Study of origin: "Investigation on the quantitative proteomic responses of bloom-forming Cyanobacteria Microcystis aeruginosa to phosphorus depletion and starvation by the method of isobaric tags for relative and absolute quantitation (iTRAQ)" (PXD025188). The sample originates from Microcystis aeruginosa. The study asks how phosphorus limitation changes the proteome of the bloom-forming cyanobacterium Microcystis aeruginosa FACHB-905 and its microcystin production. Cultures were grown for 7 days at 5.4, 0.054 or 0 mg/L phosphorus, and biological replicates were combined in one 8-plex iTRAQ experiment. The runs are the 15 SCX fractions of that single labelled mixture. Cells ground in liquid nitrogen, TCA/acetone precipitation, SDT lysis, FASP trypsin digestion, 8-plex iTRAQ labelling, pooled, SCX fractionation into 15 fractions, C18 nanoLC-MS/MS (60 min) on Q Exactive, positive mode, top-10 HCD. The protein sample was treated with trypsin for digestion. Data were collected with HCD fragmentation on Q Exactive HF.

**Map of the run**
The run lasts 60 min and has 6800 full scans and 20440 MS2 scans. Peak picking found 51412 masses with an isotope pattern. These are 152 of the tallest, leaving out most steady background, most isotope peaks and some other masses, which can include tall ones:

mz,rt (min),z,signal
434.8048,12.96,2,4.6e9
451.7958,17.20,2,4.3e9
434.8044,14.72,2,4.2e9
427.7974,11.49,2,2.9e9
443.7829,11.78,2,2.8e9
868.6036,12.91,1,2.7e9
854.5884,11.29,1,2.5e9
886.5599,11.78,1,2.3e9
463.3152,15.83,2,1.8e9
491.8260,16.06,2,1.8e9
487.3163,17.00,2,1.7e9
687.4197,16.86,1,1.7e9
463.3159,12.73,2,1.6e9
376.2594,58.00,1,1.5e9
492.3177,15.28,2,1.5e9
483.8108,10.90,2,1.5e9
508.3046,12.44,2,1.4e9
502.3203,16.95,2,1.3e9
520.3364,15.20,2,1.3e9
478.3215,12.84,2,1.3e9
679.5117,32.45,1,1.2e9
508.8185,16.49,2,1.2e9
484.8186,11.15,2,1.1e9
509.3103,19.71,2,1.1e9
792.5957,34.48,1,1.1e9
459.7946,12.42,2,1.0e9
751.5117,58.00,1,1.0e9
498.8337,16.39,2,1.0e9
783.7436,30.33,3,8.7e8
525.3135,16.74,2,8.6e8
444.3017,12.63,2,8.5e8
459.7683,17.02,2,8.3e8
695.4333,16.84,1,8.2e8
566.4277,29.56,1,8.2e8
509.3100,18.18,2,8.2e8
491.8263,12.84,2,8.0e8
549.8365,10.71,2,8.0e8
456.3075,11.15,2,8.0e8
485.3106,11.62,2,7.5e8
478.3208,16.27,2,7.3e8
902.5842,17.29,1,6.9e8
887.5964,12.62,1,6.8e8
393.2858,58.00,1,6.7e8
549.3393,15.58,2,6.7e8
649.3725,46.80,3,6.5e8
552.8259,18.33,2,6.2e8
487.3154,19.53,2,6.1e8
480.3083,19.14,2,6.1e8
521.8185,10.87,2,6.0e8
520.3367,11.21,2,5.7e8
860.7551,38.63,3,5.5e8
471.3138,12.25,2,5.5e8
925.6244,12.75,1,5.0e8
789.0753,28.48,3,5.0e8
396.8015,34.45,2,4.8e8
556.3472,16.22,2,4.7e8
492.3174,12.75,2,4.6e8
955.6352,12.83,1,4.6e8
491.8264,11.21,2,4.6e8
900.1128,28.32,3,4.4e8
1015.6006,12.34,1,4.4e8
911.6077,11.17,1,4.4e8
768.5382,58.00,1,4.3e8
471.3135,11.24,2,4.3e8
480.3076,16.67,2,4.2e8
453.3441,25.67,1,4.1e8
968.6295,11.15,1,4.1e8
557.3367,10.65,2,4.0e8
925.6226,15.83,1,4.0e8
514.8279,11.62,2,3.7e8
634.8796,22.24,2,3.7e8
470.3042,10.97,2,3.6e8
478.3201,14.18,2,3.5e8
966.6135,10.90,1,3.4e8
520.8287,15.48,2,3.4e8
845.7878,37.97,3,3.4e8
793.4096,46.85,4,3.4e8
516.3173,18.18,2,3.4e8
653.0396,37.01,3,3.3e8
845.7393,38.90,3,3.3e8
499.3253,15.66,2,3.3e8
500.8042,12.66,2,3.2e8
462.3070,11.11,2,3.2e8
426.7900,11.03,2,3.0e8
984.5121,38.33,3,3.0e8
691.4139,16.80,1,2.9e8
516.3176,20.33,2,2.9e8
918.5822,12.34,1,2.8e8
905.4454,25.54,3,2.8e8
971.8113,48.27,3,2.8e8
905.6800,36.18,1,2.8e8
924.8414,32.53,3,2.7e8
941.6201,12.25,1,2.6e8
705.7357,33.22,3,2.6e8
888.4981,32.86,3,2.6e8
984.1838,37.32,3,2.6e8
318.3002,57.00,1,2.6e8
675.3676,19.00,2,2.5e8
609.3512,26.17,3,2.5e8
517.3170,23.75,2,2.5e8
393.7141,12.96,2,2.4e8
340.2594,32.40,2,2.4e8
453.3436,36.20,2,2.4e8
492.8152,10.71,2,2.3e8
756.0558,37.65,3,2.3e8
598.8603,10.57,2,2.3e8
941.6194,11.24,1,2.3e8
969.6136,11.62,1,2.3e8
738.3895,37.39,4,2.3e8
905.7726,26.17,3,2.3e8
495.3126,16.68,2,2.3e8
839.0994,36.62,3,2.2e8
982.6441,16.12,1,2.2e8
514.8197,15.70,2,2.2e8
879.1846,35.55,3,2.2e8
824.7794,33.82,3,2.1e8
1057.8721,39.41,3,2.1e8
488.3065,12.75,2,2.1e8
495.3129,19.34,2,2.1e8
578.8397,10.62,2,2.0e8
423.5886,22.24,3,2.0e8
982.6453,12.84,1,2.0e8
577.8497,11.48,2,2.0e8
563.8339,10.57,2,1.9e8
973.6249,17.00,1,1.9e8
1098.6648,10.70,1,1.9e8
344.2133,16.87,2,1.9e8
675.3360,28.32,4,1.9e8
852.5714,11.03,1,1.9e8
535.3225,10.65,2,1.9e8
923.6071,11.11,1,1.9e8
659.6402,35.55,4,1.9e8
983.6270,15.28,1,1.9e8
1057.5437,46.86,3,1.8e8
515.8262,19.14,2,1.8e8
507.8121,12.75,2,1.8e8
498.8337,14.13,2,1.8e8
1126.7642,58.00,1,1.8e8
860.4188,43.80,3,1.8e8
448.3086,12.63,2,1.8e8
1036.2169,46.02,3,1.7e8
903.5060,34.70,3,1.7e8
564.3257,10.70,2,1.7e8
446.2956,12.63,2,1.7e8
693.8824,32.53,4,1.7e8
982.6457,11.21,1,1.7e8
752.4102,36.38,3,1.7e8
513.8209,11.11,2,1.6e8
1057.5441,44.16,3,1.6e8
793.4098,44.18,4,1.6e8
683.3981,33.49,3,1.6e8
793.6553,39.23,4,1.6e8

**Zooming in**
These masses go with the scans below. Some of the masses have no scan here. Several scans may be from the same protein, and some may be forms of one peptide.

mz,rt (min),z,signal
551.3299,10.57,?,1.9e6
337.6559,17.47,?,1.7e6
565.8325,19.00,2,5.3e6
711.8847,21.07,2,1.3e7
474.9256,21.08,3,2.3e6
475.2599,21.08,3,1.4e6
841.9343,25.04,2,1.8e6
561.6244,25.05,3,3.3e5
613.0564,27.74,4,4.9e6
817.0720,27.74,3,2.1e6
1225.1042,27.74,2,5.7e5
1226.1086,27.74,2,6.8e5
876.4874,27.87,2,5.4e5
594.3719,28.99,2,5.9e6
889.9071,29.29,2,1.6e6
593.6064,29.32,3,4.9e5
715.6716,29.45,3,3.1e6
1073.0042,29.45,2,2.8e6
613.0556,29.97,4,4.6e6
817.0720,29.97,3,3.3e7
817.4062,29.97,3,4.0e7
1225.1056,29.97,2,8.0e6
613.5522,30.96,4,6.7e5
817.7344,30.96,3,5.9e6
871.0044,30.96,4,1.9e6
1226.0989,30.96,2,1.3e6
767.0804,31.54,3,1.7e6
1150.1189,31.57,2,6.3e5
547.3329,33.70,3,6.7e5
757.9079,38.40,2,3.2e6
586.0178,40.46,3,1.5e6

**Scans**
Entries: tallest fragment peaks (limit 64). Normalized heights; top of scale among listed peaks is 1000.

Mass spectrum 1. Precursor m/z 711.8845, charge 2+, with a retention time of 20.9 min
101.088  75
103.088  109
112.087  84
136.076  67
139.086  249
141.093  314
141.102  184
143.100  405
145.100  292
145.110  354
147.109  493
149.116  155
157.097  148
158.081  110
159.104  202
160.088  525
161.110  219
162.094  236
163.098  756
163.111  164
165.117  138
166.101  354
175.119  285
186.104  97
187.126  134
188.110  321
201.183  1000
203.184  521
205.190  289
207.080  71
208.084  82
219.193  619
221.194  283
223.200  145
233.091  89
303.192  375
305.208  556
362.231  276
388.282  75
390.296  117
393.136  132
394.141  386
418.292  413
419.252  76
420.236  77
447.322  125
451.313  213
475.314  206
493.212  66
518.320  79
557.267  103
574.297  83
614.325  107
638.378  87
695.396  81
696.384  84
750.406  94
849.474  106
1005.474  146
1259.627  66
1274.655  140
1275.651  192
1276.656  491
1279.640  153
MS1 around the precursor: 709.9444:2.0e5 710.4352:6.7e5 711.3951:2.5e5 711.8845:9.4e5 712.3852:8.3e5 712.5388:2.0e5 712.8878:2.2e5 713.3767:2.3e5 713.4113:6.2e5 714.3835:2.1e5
Peptide matches:
1. (itraq8)-ITAC(cam)VPSQSR, probability 90%
What each peak is:
  112.087 imm R-NH3
  175.119 y1
  305.208 whole tag
  390.296 a1
  418.292 b1
  557.267 y5-NH3
  574.297 y5
  750.406 b4
  849.474 b5
  1005.474 y9

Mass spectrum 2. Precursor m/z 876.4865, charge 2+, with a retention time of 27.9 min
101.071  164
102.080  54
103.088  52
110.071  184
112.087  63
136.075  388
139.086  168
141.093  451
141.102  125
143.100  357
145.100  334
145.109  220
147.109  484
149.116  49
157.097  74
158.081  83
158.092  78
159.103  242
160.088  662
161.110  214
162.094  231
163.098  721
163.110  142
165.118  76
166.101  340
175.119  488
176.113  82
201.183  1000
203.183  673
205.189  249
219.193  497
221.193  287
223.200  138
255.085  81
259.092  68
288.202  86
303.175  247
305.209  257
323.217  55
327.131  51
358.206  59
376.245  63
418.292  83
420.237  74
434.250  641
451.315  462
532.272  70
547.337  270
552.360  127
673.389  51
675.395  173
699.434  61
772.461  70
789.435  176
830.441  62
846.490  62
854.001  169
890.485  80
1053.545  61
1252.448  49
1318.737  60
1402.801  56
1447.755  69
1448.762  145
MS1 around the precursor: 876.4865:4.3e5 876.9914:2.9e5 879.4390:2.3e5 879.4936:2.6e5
Peptide matches:
1. (itraq8)-ELQNTYFTK(itraq8), probability 99%
What each peak is:
  101.071 imm Q
  136.075 imm Y
  305.209 whole tag
  434.250 b1
  451.315 y1
  547.337 b2
  552.360 y2
  675.395 b3
  699.434 y3
  789.435 b4
  890.485 b5
  1053.545 b6
  1318.737 y8

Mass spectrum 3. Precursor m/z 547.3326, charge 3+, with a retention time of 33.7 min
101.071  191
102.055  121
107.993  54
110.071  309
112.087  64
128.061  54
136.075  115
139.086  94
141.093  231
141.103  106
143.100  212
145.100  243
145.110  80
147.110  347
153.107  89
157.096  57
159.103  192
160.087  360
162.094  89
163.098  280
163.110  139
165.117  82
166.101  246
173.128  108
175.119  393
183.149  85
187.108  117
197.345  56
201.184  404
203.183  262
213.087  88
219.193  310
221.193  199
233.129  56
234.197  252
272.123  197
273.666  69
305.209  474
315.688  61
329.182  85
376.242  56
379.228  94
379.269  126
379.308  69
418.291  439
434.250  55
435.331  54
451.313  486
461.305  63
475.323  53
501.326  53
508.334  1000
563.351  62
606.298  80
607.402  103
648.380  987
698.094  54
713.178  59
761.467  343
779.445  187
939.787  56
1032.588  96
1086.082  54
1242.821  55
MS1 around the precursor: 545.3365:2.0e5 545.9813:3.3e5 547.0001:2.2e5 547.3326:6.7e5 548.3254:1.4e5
Peptide matches:
1. (itraq8)-LTEIVGDVGK(itraq8) as its M+1 isotope, probability 99%
What each peak is:
  102.055 imm E
  272.123 int. VGD
  305.209 whole tag
  418.291 b1
  451.313 y1
  501.326 b2-H2O
  508.334 y2
  607.402 y3
  648.380 b3
  761.467 b4
  779.445 y5
  1032.588 b7

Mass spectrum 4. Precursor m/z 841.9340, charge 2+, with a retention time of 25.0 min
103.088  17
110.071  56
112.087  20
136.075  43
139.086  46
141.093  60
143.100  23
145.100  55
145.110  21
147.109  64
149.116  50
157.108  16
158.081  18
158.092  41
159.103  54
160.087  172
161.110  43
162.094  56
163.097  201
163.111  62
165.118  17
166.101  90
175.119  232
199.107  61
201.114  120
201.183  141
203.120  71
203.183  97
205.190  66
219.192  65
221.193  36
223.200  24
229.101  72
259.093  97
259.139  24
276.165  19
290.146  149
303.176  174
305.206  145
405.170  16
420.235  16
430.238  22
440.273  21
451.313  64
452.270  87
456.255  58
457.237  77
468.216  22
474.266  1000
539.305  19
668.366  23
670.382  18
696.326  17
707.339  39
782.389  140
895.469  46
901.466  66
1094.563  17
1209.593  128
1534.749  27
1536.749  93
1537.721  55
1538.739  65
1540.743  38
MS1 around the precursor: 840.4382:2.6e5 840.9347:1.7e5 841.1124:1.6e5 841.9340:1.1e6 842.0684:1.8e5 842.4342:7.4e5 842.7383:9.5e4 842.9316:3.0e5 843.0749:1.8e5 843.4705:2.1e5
Peptide matches:
1. (itraq8)-FSQDLAQDPTTR, probability 99%
What each peak is:
  112.087 imm R-NH3
  157.108 y1-H2O
  158.092 y1-NH3
  175.119 y1
  259.139 y2-NH3
  276.165 y2
  452.270 b1
  456.255 y4-H2O
  457.237 y4-NH3
  474.266 y4
  539.305 b2
  782.389 b4
  895.469 b5
  901.466 y8
  1094.563 b7
  1209.593 b8

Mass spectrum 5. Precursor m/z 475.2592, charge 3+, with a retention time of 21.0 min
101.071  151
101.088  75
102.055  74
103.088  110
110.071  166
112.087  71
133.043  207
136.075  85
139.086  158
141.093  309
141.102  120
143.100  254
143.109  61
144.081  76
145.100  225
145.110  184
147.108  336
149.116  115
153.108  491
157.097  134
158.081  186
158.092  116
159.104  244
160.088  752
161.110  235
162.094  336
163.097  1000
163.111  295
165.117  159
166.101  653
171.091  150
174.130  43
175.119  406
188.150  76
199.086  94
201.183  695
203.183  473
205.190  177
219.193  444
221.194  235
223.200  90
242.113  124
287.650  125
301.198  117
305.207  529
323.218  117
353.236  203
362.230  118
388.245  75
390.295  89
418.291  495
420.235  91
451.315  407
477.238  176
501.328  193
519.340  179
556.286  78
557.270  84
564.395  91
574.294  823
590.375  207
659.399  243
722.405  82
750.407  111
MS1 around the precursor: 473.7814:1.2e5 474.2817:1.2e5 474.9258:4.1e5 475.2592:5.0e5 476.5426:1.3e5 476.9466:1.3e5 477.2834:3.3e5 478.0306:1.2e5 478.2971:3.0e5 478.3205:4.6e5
Peptide matches:
1. (itraq8)-ITAC(cam)VPSQSR as its M+1 isotope, probability 99%
What each peak is:
  101.071 imm Q
  112.087 imm R-NH3
  133.043 imm C(cam)
  158.092 y1-NH3
  175.119 y1
  287.650 y5²⁺
  390.295 a1
  418.291 b1
  477.238 y4
  501.328 b2-H2O
  519.340 b2
  556.286 y5-H2O
  557.270 y5-NH3
  574.294 y5
  590.375 b3
  750.407 b4

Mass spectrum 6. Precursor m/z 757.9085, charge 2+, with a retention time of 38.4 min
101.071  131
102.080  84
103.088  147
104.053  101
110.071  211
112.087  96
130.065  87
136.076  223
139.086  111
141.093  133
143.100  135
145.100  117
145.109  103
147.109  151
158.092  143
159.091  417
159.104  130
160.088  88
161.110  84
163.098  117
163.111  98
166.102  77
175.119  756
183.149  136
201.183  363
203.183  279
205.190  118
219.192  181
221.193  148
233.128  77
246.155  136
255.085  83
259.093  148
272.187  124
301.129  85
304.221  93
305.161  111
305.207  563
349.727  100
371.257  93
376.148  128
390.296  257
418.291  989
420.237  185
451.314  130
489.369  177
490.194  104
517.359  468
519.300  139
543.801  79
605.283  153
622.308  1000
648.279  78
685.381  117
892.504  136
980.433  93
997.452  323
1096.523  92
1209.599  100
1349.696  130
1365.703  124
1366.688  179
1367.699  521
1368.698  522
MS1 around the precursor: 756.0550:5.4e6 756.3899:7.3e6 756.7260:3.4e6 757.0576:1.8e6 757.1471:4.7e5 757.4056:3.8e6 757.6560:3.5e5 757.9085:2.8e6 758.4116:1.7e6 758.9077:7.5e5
Peptide matches:
1. (itraq8)-LVPYDNWFR as its M+1 isotope, probability 95%
What each peak is:
  112.087 imm R-NH3
  136.076 imm Y
  158.092 y1-NH3
  159.091 imm W
  175.119 y1
  301.129 int. NW
  305.161 y2-NH3
  376.148 int. PYD
  390.296 a1
  418.291 b1
  489.369 a2
  490.194 int. PYDN
  517.359 b2
  605.283 y4-NH3
  622.308 y4
  892.504 b5
  980.433 y7-NH3
  997.452 y7
  1096.523 y8

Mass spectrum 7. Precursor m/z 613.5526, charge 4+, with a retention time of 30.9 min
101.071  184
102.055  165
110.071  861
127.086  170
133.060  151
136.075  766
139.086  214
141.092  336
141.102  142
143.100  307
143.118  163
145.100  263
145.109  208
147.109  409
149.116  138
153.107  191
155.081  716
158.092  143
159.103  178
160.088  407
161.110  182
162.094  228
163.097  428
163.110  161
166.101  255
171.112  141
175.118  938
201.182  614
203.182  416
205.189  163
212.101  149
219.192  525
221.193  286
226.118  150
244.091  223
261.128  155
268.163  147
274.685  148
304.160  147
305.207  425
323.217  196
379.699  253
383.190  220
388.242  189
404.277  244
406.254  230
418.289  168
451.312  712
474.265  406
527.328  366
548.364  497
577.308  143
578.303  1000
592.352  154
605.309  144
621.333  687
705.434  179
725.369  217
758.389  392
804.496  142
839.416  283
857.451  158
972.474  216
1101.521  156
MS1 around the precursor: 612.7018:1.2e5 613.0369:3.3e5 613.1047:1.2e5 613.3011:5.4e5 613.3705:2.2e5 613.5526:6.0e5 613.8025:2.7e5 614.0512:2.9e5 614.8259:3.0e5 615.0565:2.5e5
Peptide matches:
1. (itraq8)-TGN(deam)FNPGIDQEDVHFAVER as its M+1 isotope, probability 90%
What each peak is:
  101.071 imm Q
  102.055 imm E
  110.071 imm H
  158.092 y1-NH3
  175.118 y1
  268.163 int. PGI
  304.160 y2
  379.699 y6²⁺
  383.190 int. PGID
  406.254 b1
  474.265 y4
  578.303 b3
  621.333 y5
  725.369 b4
  758.389 y6
  839.416 b5
  857.451 y7
  972.474 y8
  1101.521 y9

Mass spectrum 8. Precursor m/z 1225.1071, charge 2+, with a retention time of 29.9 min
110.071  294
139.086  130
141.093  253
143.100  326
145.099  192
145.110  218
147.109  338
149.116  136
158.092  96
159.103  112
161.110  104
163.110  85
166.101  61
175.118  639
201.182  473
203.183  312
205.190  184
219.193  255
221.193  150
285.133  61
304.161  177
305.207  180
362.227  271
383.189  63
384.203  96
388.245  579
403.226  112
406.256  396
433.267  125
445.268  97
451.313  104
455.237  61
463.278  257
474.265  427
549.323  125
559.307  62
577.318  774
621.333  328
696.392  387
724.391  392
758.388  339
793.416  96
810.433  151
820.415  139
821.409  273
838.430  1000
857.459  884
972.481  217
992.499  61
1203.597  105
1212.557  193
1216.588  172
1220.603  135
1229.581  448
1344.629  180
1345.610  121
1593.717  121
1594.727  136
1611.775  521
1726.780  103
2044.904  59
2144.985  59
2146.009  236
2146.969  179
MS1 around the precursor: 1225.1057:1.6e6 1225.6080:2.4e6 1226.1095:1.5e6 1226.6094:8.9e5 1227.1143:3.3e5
Peptide matches:
1. (itraq8)-TGNFNPGIDQEDVHFAVER, probability 99%
What each peak is:
  110.071 imm H
  158.092 y1-NH3
  175.118 y1
  285.133 int. HF
  304.161 y2
  383.189 int. PGID
  384.203 int. VHF
  403.226 y3
  406.256 b1
  445.268 b2-H2O
  455.237 int. VHFA
  463.278 b2
  474.265 y4
  549.323 a3
  559.307 b3-H2O
  577.318 b3
  621.333 y5
  696.392 a4
  724.391 b4
  758.388 y6
  810.433 a5
  820.415 b5-H2O
  821.409 b5-NH3
  838.430 b5
  857.459 y7
  972.481 y8
  992.499 b7
  1203.597 b9-NH3
  1212.557 y10-NH3
  1216.588 prec-NH3²⁺
  1220.603 b9
  1229.581 y10
  1344.629 y11
  1594.727 y14-NH3
  1611.775 y14
  2146.009 b17

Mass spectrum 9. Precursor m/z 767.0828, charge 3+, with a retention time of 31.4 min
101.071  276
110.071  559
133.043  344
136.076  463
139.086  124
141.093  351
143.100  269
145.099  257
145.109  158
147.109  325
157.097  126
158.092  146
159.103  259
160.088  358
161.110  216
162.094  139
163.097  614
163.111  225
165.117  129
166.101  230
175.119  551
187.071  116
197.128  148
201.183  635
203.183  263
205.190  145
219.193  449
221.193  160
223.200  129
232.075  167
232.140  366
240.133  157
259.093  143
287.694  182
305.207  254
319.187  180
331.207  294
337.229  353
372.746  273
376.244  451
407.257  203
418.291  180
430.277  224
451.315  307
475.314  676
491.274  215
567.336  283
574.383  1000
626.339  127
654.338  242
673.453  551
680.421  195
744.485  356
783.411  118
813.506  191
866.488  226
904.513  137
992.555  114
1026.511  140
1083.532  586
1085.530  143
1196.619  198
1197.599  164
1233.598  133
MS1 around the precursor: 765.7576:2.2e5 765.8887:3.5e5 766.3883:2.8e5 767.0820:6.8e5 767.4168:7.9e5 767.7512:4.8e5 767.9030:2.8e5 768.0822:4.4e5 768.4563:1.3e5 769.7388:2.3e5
Peptide matches:
1. (itraq8)-AVVVAC(cam)AQLGC(cam)GEIHVVGR, probability 99%
What each peak is:
  101.071 imm Q
  110.071 imm H
  133.043 imm C(cam)
  157.097 int. VG
  158.092 y1-NH3
  175.119 y1
  187.071 int. GE
  232.075 int. AC(cam)
  232.140 y2
  331.207 y3
  376.244 b1
  430.277 y4
  475.314 b2
  567.336 y5
  574.383 b3
  654.338 y12-NH3²⁺
  673.453 b4
  680.421 y6
  744.485 b5
  866.488 y8
  904.513 b6
  1026.511 y9
  1083.532 y10
  1196.619 y11

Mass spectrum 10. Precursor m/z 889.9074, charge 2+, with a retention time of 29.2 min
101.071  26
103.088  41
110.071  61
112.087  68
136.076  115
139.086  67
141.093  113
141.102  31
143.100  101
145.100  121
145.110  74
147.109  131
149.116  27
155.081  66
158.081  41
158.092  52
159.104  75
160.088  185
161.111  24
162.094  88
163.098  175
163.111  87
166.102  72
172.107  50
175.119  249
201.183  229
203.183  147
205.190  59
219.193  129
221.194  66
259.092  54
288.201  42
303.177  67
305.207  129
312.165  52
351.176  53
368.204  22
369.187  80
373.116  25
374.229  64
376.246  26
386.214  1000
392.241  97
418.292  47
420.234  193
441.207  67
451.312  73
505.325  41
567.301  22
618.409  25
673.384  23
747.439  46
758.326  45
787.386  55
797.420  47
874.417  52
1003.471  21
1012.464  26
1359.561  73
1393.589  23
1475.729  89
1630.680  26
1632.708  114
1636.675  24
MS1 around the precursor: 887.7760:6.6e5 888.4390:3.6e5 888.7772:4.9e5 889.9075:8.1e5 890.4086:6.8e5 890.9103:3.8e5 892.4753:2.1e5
Peptide matches:
1. (itraq8)-DFGYSFPC(cam)DGPGR, probability 99%
What each peak is:
  112.087 imm R-NH3
  136.076 imm Y
  158.092 y1-NH3
  175.119 y1
  305.207 whole tag
  312.165 y3-NH3
  368.204 y4-H2O
  369.187 y4-NH3
  373.116 int. PC(cam)D
  386.214 y4
  392.241 a1
  420.234 b1
  567.301 b2
  758.326 y7
  787.386 b4
  874.417 b5
  1003.471 b6-H2O
  1359.561 y12
  1393.589 b9

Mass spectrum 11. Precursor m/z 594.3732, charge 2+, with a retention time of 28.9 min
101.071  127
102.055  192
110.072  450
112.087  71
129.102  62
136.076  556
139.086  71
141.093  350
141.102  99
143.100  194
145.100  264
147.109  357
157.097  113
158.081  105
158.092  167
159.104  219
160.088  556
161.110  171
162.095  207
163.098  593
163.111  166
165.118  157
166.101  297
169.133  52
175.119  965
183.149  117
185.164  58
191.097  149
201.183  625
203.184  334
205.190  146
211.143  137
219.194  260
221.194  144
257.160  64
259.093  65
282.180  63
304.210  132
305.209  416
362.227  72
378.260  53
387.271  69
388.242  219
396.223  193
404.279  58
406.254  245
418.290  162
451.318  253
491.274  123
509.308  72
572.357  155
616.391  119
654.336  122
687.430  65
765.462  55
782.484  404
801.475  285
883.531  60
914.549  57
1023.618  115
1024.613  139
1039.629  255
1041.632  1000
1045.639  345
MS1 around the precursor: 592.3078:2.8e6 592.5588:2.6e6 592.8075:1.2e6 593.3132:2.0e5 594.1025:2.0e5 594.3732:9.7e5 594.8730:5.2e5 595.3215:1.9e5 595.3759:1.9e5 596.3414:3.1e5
Peptide matches:
1. (itraq8)-TPLANLVR, probability 98%
What each peak is:
  112.087 imm R-NH3
  158.092 y1-NH3
  175.119 y1
  257.160 y2-NH3
  305.209 whole tag
  378.260 a1
  387.271 y3
  406.254 b1
  572.357 y5
  616.391 b3
  687.430 b4
  765.462 y7-NH3
  782.484 y7
  801.475 b5
  914.549 b6

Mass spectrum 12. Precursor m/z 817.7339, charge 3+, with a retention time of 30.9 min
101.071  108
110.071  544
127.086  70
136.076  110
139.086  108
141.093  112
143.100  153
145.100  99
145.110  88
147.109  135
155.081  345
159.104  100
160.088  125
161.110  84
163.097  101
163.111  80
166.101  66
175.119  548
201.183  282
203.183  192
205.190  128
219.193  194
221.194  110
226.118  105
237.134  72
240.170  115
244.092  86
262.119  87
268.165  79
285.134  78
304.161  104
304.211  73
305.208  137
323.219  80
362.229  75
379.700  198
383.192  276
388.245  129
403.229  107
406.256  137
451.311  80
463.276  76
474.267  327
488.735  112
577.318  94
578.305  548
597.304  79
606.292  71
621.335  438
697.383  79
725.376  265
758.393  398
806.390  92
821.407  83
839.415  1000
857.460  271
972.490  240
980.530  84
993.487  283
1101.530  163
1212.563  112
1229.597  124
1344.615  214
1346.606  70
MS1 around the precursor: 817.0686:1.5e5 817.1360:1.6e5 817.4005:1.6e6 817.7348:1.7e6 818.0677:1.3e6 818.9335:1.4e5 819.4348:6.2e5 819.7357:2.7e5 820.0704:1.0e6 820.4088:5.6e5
Peptide matches:
1. (itraq8)-TGN(deam)FNPGIDQEDVHFAVER as its M+1 isotope, probability 90%
What each peak is:
  101.071 imm Q
  110.071 imm H
  127.086 int. PG-CO
  155.081 int. PG
  175.119 y1
  237.134 int. VH
  244.092 int. DQ
  262.119 int. FN
  268.165 int. PGI
  285.134 int. HF
  304.161 y2
  379.700 y6²⁺
  383.192 int. PGID
  403.229 y3
  406.256 b1
  463.276 b2
  474.267 y4
  578.305 b3
  606.292 y10-H2O²⁺
  621.335 y5
  697.383 a4
  725.376 b4
  758.393 y6
  806.390 y14²⁺
  821.407 b5-H2O
  839.415 b5
  857.460 y7
  972.490 y8
  993.487 b7
  1101.530 y9
  1212.563 y10-NH3
  1229.597 y10
  1344.615 y11

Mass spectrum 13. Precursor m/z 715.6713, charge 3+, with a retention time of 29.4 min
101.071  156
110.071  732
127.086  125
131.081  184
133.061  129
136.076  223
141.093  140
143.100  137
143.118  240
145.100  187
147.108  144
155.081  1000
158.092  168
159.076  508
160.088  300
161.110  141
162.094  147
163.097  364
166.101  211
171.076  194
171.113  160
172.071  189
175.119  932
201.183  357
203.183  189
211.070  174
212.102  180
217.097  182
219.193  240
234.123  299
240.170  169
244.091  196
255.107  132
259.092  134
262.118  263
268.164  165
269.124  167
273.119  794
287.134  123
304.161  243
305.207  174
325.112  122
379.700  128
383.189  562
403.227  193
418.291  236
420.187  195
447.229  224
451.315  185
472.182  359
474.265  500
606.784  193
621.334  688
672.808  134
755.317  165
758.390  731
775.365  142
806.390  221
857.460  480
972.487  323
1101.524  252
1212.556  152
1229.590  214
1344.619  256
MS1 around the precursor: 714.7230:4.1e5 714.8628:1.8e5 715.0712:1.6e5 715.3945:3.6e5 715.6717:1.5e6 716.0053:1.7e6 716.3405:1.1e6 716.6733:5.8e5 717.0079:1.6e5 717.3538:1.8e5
Relative to scan 8, the neutral mass is about 304.21 Da lighter. Recurring here: scan 8's y3, y4, y5, y6, y7, y8, y10 and y11. Moved by the same mass: scan 8's b2 to 159.076, b3 to 273.119, b4 to 420.187.
Peptide matches:
1. TGNFNPGIDQEDVHFAVER, probability 99%
What each peak is:
  101.071 imm Q
  110.071 imm H
  127.086 int. PG-CO
  131.081 a2
  143.118 int. GI-CO
  155.081 int. PG
  158.092 y1-NH3
  159.076 b2
  171.113 int. GI
  172.071 int. GN
  175.119 y1
  212.102 int. NP
  234.123 int. NF-CO
  244.091 int. DQ
  255.107 b3-H2O
  262.118 int. NF
  268.164 int. PGI
  269.124 int. NPG
  273.119 b3
  287.134 y2-NH3
  304.161 y2
  379.700 y6²⁺
  383.189 int. PGID
  403.227 y3
  420.187 b4
  474.265 y4
  606.784 y10-NH3²⁺
  621.334 y5
  672.808 y11²⁺
  758.390 y6
  806.390 y14²⁺
  857.460 y7
  972.487 y8
  1101.524 y9
  1212.556 y10-NH3
  1229.590 y10
  1344.619 y11

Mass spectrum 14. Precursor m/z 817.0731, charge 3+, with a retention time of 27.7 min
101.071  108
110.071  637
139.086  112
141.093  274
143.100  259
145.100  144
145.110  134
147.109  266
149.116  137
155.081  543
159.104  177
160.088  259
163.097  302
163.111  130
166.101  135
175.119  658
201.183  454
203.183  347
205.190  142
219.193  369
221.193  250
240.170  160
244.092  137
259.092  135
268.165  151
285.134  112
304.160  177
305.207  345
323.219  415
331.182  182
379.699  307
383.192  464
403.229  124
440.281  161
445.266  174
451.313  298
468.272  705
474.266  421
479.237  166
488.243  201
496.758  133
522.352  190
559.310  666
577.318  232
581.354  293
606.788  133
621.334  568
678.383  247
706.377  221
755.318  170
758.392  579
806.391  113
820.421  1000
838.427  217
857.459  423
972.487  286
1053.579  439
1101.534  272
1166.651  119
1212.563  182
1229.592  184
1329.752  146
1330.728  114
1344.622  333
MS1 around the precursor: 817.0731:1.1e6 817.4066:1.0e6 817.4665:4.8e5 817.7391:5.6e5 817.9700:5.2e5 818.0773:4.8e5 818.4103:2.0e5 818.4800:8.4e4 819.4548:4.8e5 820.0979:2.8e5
Same neutral mass as scan 8, at another charge, but 2 min earlier. The peaks in common include that scan's y3, y4, y5, y6, y7, y8, y10 and y11.
Peptide matches:
1. (itraq8)-TGNFNPGIDQEDVHFAVER, probability 99%
What each peak is:
  101.071 imm Q
  110.071 imm H
  155.081 int. PG
  175.119 y1
  244.092 int. DQ
  268.165 int. PGI
  285.134 int. HF
  304.160 y2
  379.699 y6²⁺
  383.192 int. PGID
  403.229 y3
  445.266 b2-H2O
  474.266 y4
  559.310 b3-H2O
  577.318 b3
  606.788 y10-NH3²⁺
  621.334 y5
  706.377 b4-H2O
  758.392 y6
  806.391 y14²⁺
  820.421 b5-H2O
  838.427 b5
  857.459 y7
  972.487 y8
  1101.534 y9
  1212.563 y10-NH3
  1229.592 y10
  1344.622 y11

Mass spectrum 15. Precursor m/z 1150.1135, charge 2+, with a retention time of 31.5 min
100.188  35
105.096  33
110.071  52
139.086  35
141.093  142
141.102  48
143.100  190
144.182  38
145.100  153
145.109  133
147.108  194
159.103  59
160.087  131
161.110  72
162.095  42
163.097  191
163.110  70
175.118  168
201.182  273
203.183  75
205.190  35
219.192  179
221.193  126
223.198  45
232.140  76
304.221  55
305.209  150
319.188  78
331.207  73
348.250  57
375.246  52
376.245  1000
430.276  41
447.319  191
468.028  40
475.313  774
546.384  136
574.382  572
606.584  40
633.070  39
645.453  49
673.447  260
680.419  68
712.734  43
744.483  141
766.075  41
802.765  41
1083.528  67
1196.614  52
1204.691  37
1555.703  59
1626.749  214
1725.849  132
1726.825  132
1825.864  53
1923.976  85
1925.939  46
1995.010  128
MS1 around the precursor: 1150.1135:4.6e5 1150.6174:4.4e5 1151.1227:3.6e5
The same neutral mass as scan 9, in a different charge state and at about the same time. Recurring here: that scan's b5, y1, y2, y3, y4, y6, y10 and y11.
Peptide matches:
1. (itraq8)-AVVVAC(cam)AQLGC(cam)GEIHVVGR, probability 99%
What each peak is:
  110.071 imm H
  175.118 y1
  232.140 y2
  305.209 whole tag
  331.207 y3
  348.250 a1
  376.245 b1
  430.276 y4
  447.319 a2
  475.313 b2
  546.384 a3
  574.382 b3
  645.453 a4
  673.447 b4
  680.419 y6
  744.483 b5
  1083.528 y10
  1196.614 y11
  1626.749 y15
  1725.849 y16
  1923.976 y18

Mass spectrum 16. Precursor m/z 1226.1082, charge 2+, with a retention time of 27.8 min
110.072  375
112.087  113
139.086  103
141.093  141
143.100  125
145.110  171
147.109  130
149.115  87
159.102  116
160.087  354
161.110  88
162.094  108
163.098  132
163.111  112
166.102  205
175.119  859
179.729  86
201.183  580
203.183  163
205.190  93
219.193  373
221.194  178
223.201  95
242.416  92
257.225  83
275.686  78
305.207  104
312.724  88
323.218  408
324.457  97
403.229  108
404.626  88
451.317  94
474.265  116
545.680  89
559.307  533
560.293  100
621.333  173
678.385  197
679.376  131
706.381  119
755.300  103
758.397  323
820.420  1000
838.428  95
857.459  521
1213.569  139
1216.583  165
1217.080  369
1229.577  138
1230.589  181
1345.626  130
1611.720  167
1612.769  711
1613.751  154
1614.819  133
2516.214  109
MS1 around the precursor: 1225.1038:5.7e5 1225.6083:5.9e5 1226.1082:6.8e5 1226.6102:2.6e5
Peptide matches:
1. (itraq8)-TGNFNPGIDQEDVHFAVER as its M+2 isotope, probability 85%
2. (itraq8)-TGNFNPGIDQ(deam)EDVHFAVER as its M+1 isotope, probability 5%
A deamidated peptide is hard to tell from a heavier isotope of the unmodified one.
What each peak is under the best match:
  110.072 imm H
  112.087 imm R-NH3
  175.119 y1
  403.229 y3
  474.265 y4
  559.307 b3-H2O
  560.293 b3-NH3
  621.333 y5
  706.381 b4-H2O
  758.397 y6
  820.420 b5-H2O
  838.428 b5
  857.459 y7
  1216.583 prec-NH3²⁺
  1217.080 prec-NH3²⁺ isotope
  1229.577 y10
  1230.589 y10 isotope

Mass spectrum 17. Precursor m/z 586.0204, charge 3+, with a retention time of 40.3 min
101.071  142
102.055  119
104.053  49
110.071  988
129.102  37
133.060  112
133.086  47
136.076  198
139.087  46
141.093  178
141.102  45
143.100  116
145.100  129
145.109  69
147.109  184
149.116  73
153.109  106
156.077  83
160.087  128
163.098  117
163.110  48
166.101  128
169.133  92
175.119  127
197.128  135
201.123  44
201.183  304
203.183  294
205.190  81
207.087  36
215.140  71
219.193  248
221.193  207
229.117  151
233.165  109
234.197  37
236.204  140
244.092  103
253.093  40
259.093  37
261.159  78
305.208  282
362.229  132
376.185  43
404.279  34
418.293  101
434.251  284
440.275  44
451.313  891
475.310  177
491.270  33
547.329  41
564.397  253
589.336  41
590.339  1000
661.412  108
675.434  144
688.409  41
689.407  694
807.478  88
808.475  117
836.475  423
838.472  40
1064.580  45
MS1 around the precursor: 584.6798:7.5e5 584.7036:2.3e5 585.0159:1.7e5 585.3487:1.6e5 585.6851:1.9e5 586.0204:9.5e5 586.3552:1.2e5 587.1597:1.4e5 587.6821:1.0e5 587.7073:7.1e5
Peptide matches:
1. (itraq8)-GIDVFLDQIK(itraq8), probability 99%
What each peak is:
  101.071 imm Q
  305.208 whole tag
  362.229 b1
  376.185 int. FLD
  451.313 y1
  475.310 b2
  564.397 y2
  590.339 b3
  661.412 a4
  675.434 y3-NH3
  689.407 b4
  807.478 y4
  808.475 a5
  836.475 b5
  1064.580 b7

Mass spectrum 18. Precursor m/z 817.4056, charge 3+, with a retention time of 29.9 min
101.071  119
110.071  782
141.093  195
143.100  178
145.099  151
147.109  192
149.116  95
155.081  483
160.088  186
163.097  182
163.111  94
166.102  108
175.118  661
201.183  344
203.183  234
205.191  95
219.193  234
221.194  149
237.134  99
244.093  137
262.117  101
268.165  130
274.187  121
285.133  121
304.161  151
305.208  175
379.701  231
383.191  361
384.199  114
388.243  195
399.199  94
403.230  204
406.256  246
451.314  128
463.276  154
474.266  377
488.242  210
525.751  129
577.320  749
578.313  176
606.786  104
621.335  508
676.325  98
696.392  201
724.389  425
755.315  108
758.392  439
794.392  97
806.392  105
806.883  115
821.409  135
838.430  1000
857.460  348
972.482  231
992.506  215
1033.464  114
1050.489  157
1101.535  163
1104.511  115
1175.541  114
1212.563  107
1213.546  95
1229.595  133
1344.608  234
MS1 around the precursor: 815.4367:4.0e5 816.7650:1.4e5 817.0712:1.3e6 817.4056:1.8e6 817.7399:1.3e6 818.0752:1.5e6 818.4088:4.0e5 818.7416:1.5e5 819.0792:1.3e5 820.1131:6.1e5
Peptide matches:
1. (itraq8)-TGNFNPGIDQEDVHFAVER as its M+1 isotope, probability 99%
What each peak is:
  101.071 imm Q
  110.071 imm H
  155.081 int. PG
  175.118 y1
  237.134 int. VH
  244.093 int. DQ
  262.117 int. NF
  268.165 int. PGI
  285.133 int. HF
  304.161 y2
  379.701 y6²⁺
  383.191 int. PGID
  384.199 int. VHF
  403.230 y3
  406.256 b1
  463.276 b2
  474.266 y4
  577.320 b3
  606.786 y10-NH3²⁺
  621.335 y5
  696.392 a4
  724.389 b4
  758.392 y6
  806.392 y14²⁺
  821.409 b5-NH3
  838.430 b5
  857.460 y7
  972.482 y8
  992.506 b7
  1101.535 y9
  1212.563 y10-NH3
  1229.595 y10
  1344.608 y11

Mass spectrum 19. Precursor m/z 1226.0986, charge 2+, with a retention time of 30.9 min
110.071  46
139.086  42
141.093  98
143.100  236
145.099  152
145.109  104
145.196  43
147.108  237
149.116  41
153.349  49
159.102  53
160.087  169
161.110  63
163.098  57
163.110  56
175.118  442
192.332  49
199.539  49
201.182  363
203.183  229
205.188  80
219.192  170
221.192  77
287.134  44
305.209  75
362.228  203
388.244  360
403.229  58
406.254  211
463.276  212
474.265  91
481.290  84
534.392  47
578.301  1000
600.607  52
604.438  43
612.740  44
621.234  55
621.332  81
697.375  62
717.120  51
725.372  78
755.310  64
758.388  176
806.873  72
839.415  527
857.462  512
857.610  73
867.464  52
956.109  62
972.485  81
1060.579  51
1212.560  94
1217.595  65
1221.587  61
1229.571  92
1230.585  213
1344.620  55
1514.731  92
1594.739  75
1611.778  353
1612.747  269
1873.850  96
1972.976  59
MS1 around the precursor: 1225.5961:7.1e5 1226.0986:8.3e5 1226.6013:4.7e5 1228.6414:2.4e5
Peptide matches:
1. (itraq8)-TGN(deam)FNPGIDQEDVHFAVER as its M+1 isotope, probability 90%
What each peak is:
  110.071 imm H
  175.118 y1
  287.134 y2-NH3
  305.209 whole tag
  403.229 y3
  406.254 b1
  463.276 b2
  474.265 y4
  578.301 b3
  621.332 y5
  697.375 a4
  725.372 b4
  758.388 y6
  839.415 b5
  857.462 y7
  972.485 y8
  1212.560 y10-NH3
  1221.587 b9
  1229.571 y10
  1230.585 y10 isotope
  1344.620 y11
  1514.731 y13
  1594.739 y14-NH3
  1611.778 y14

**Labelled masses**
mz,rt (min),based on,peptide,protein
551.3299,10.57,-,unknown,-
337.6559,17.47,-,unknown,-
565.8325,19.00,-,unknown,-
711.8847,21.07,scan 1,(itraq8)-ITAC(cam)VPSQSR,apcC
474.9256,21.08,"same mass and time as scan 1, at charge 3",(itraq8)-ITAC(cam)VPSQSR,apcC
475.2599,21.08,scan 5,(itraq8)-ITAC(cam)VPSQSR as its M+1 isotope,apcC
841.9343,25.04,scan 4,(itraq8)-FSQDLAQDPTTR,psaB
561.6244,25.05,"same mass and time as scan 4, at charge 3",(itraq8)-FSQDLAQDPTTR,psaB
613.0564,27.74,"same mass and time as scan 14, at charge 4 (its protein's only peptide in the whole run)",(itraq8)-TGNFNPGIDQEDVHFAVER,argH (rests on one peptide)
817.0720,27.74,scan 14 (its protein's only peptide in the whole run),(itraq8)-TGNFNPGIDQEDVHFAVER,argH (rests on one peptide)
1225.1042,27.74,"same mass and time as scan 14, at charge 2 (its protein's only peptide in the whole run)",(itraq8)-TGNFNPGIDQEDVHFAVER,argH (rests on one peptide)
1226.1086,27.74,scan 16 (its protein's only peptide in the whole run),(itraq8)-TGNFNPGIDQEDVHFAVER as its M+2 isotope,argH (rests on one peptide)
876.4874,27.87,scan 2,(itraq8)-ELQNTYFTK(itraq8),apcC
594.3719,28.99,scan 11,(itraq8)-TPLANLVR,psaB
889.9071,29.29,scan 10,(itraq8)-DFGYSFPC(cam)DGPGR,psaB
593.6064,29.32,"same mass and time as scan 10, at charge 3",(itraq8)-DFGYSFPC(cam)DGPGR,psaB
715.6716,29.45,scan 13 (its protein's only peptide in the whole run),TGNFNPGIDQEDVHFAVER,argH (rests on one peptide)
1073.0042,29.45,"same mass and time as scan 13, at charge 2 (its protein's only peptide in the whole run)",TGNFNPGIDQEDVHFAVER,argH (rests on one peptide)
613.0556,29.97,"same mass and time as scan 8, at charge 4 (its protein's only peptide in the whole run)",(itraq8)-TGNFNPGIDQEDVHFAVER,argH (rests on one peptide)
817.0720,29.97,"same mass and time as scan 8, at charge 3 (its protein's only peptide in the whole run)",(itraq8)-TGNFNPGIDQEDVHFAVER,argH (rests on one peptide)
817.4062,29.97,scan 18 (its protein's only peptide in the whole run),(itraq8)-TGNFNPGIDQEDVHFAVER as its M+1 isotope,argH (rests on one peptide)
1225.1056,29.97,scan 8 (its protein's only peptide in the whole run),(itraq8)-TGNFNPGIDQEDVHFAVER,argH (rests on one peptide)
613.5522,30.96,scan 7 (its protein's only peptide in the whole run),(itraq8)-TGN(deam)FNPGIDQEDVHFAVER as its M+1 isotope,argH (rests on one peptide)
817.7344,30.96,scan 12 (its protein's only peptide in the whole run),(itraq8)-TGN(deam)FNPGIDQEDVHFAVER as its M+1 isotope,argH (rests on one peptide)
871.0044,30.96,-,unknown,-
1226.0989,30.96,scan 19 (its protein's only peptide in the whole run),(itraq8)-TGN(deam)FNPGIDQEDVHFAVER as its M+1 isotope,argH (rests on one peptide)
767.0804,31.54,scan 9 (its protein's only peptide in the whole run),(itraq8)-AVVVAC(cam)AQLGC(cam)GEIHVVGR,aroE (rests on one peptide)
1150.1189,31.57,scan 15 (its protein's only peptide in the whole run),(itraq8)-AVVVAC(cam)AQLGC(cam)GEIHVVGR,aroE (rests on one peptide)
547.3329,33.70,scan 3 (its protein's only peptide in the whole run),(itraq8)-LTEIVGDVGK(itraq8) as its M+1 isotope,argH (rests on one peptide)
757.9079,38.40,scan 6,(itraq8)-LVPYDNWFR as its M+1 isotope,apcC
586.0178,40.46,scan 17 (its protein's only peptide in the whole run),(itraq8)-GIDVFLDQIK(itraq8),trpA (rests on one peptide)

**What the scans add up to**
- Scans 1, 2, 5 and 6: 3 peptides of Phycobilisome 7.8 kDa linker polypeptide, allophycocyanin-associated, core (apcC, B0JRU6). These scans cover residues 6-15 and 21-38 of its 67 residues.
- Scans 3, 7, 8, 12, 13, 14, 16, 18 and 19: 2 peptides of Argininosuccinate lyase (argH, B0JXI2). These scans cover residues 74-92 and 94-103 of its 466 residues.
- Scans 4, 10 and 11: 3 peptides of Photosystem I P700 chlorophyll a apoprotein A2 (psaB, B0JUY1). These scans cover residues 8-19, 555-567 and 688-695 of its 737 residues.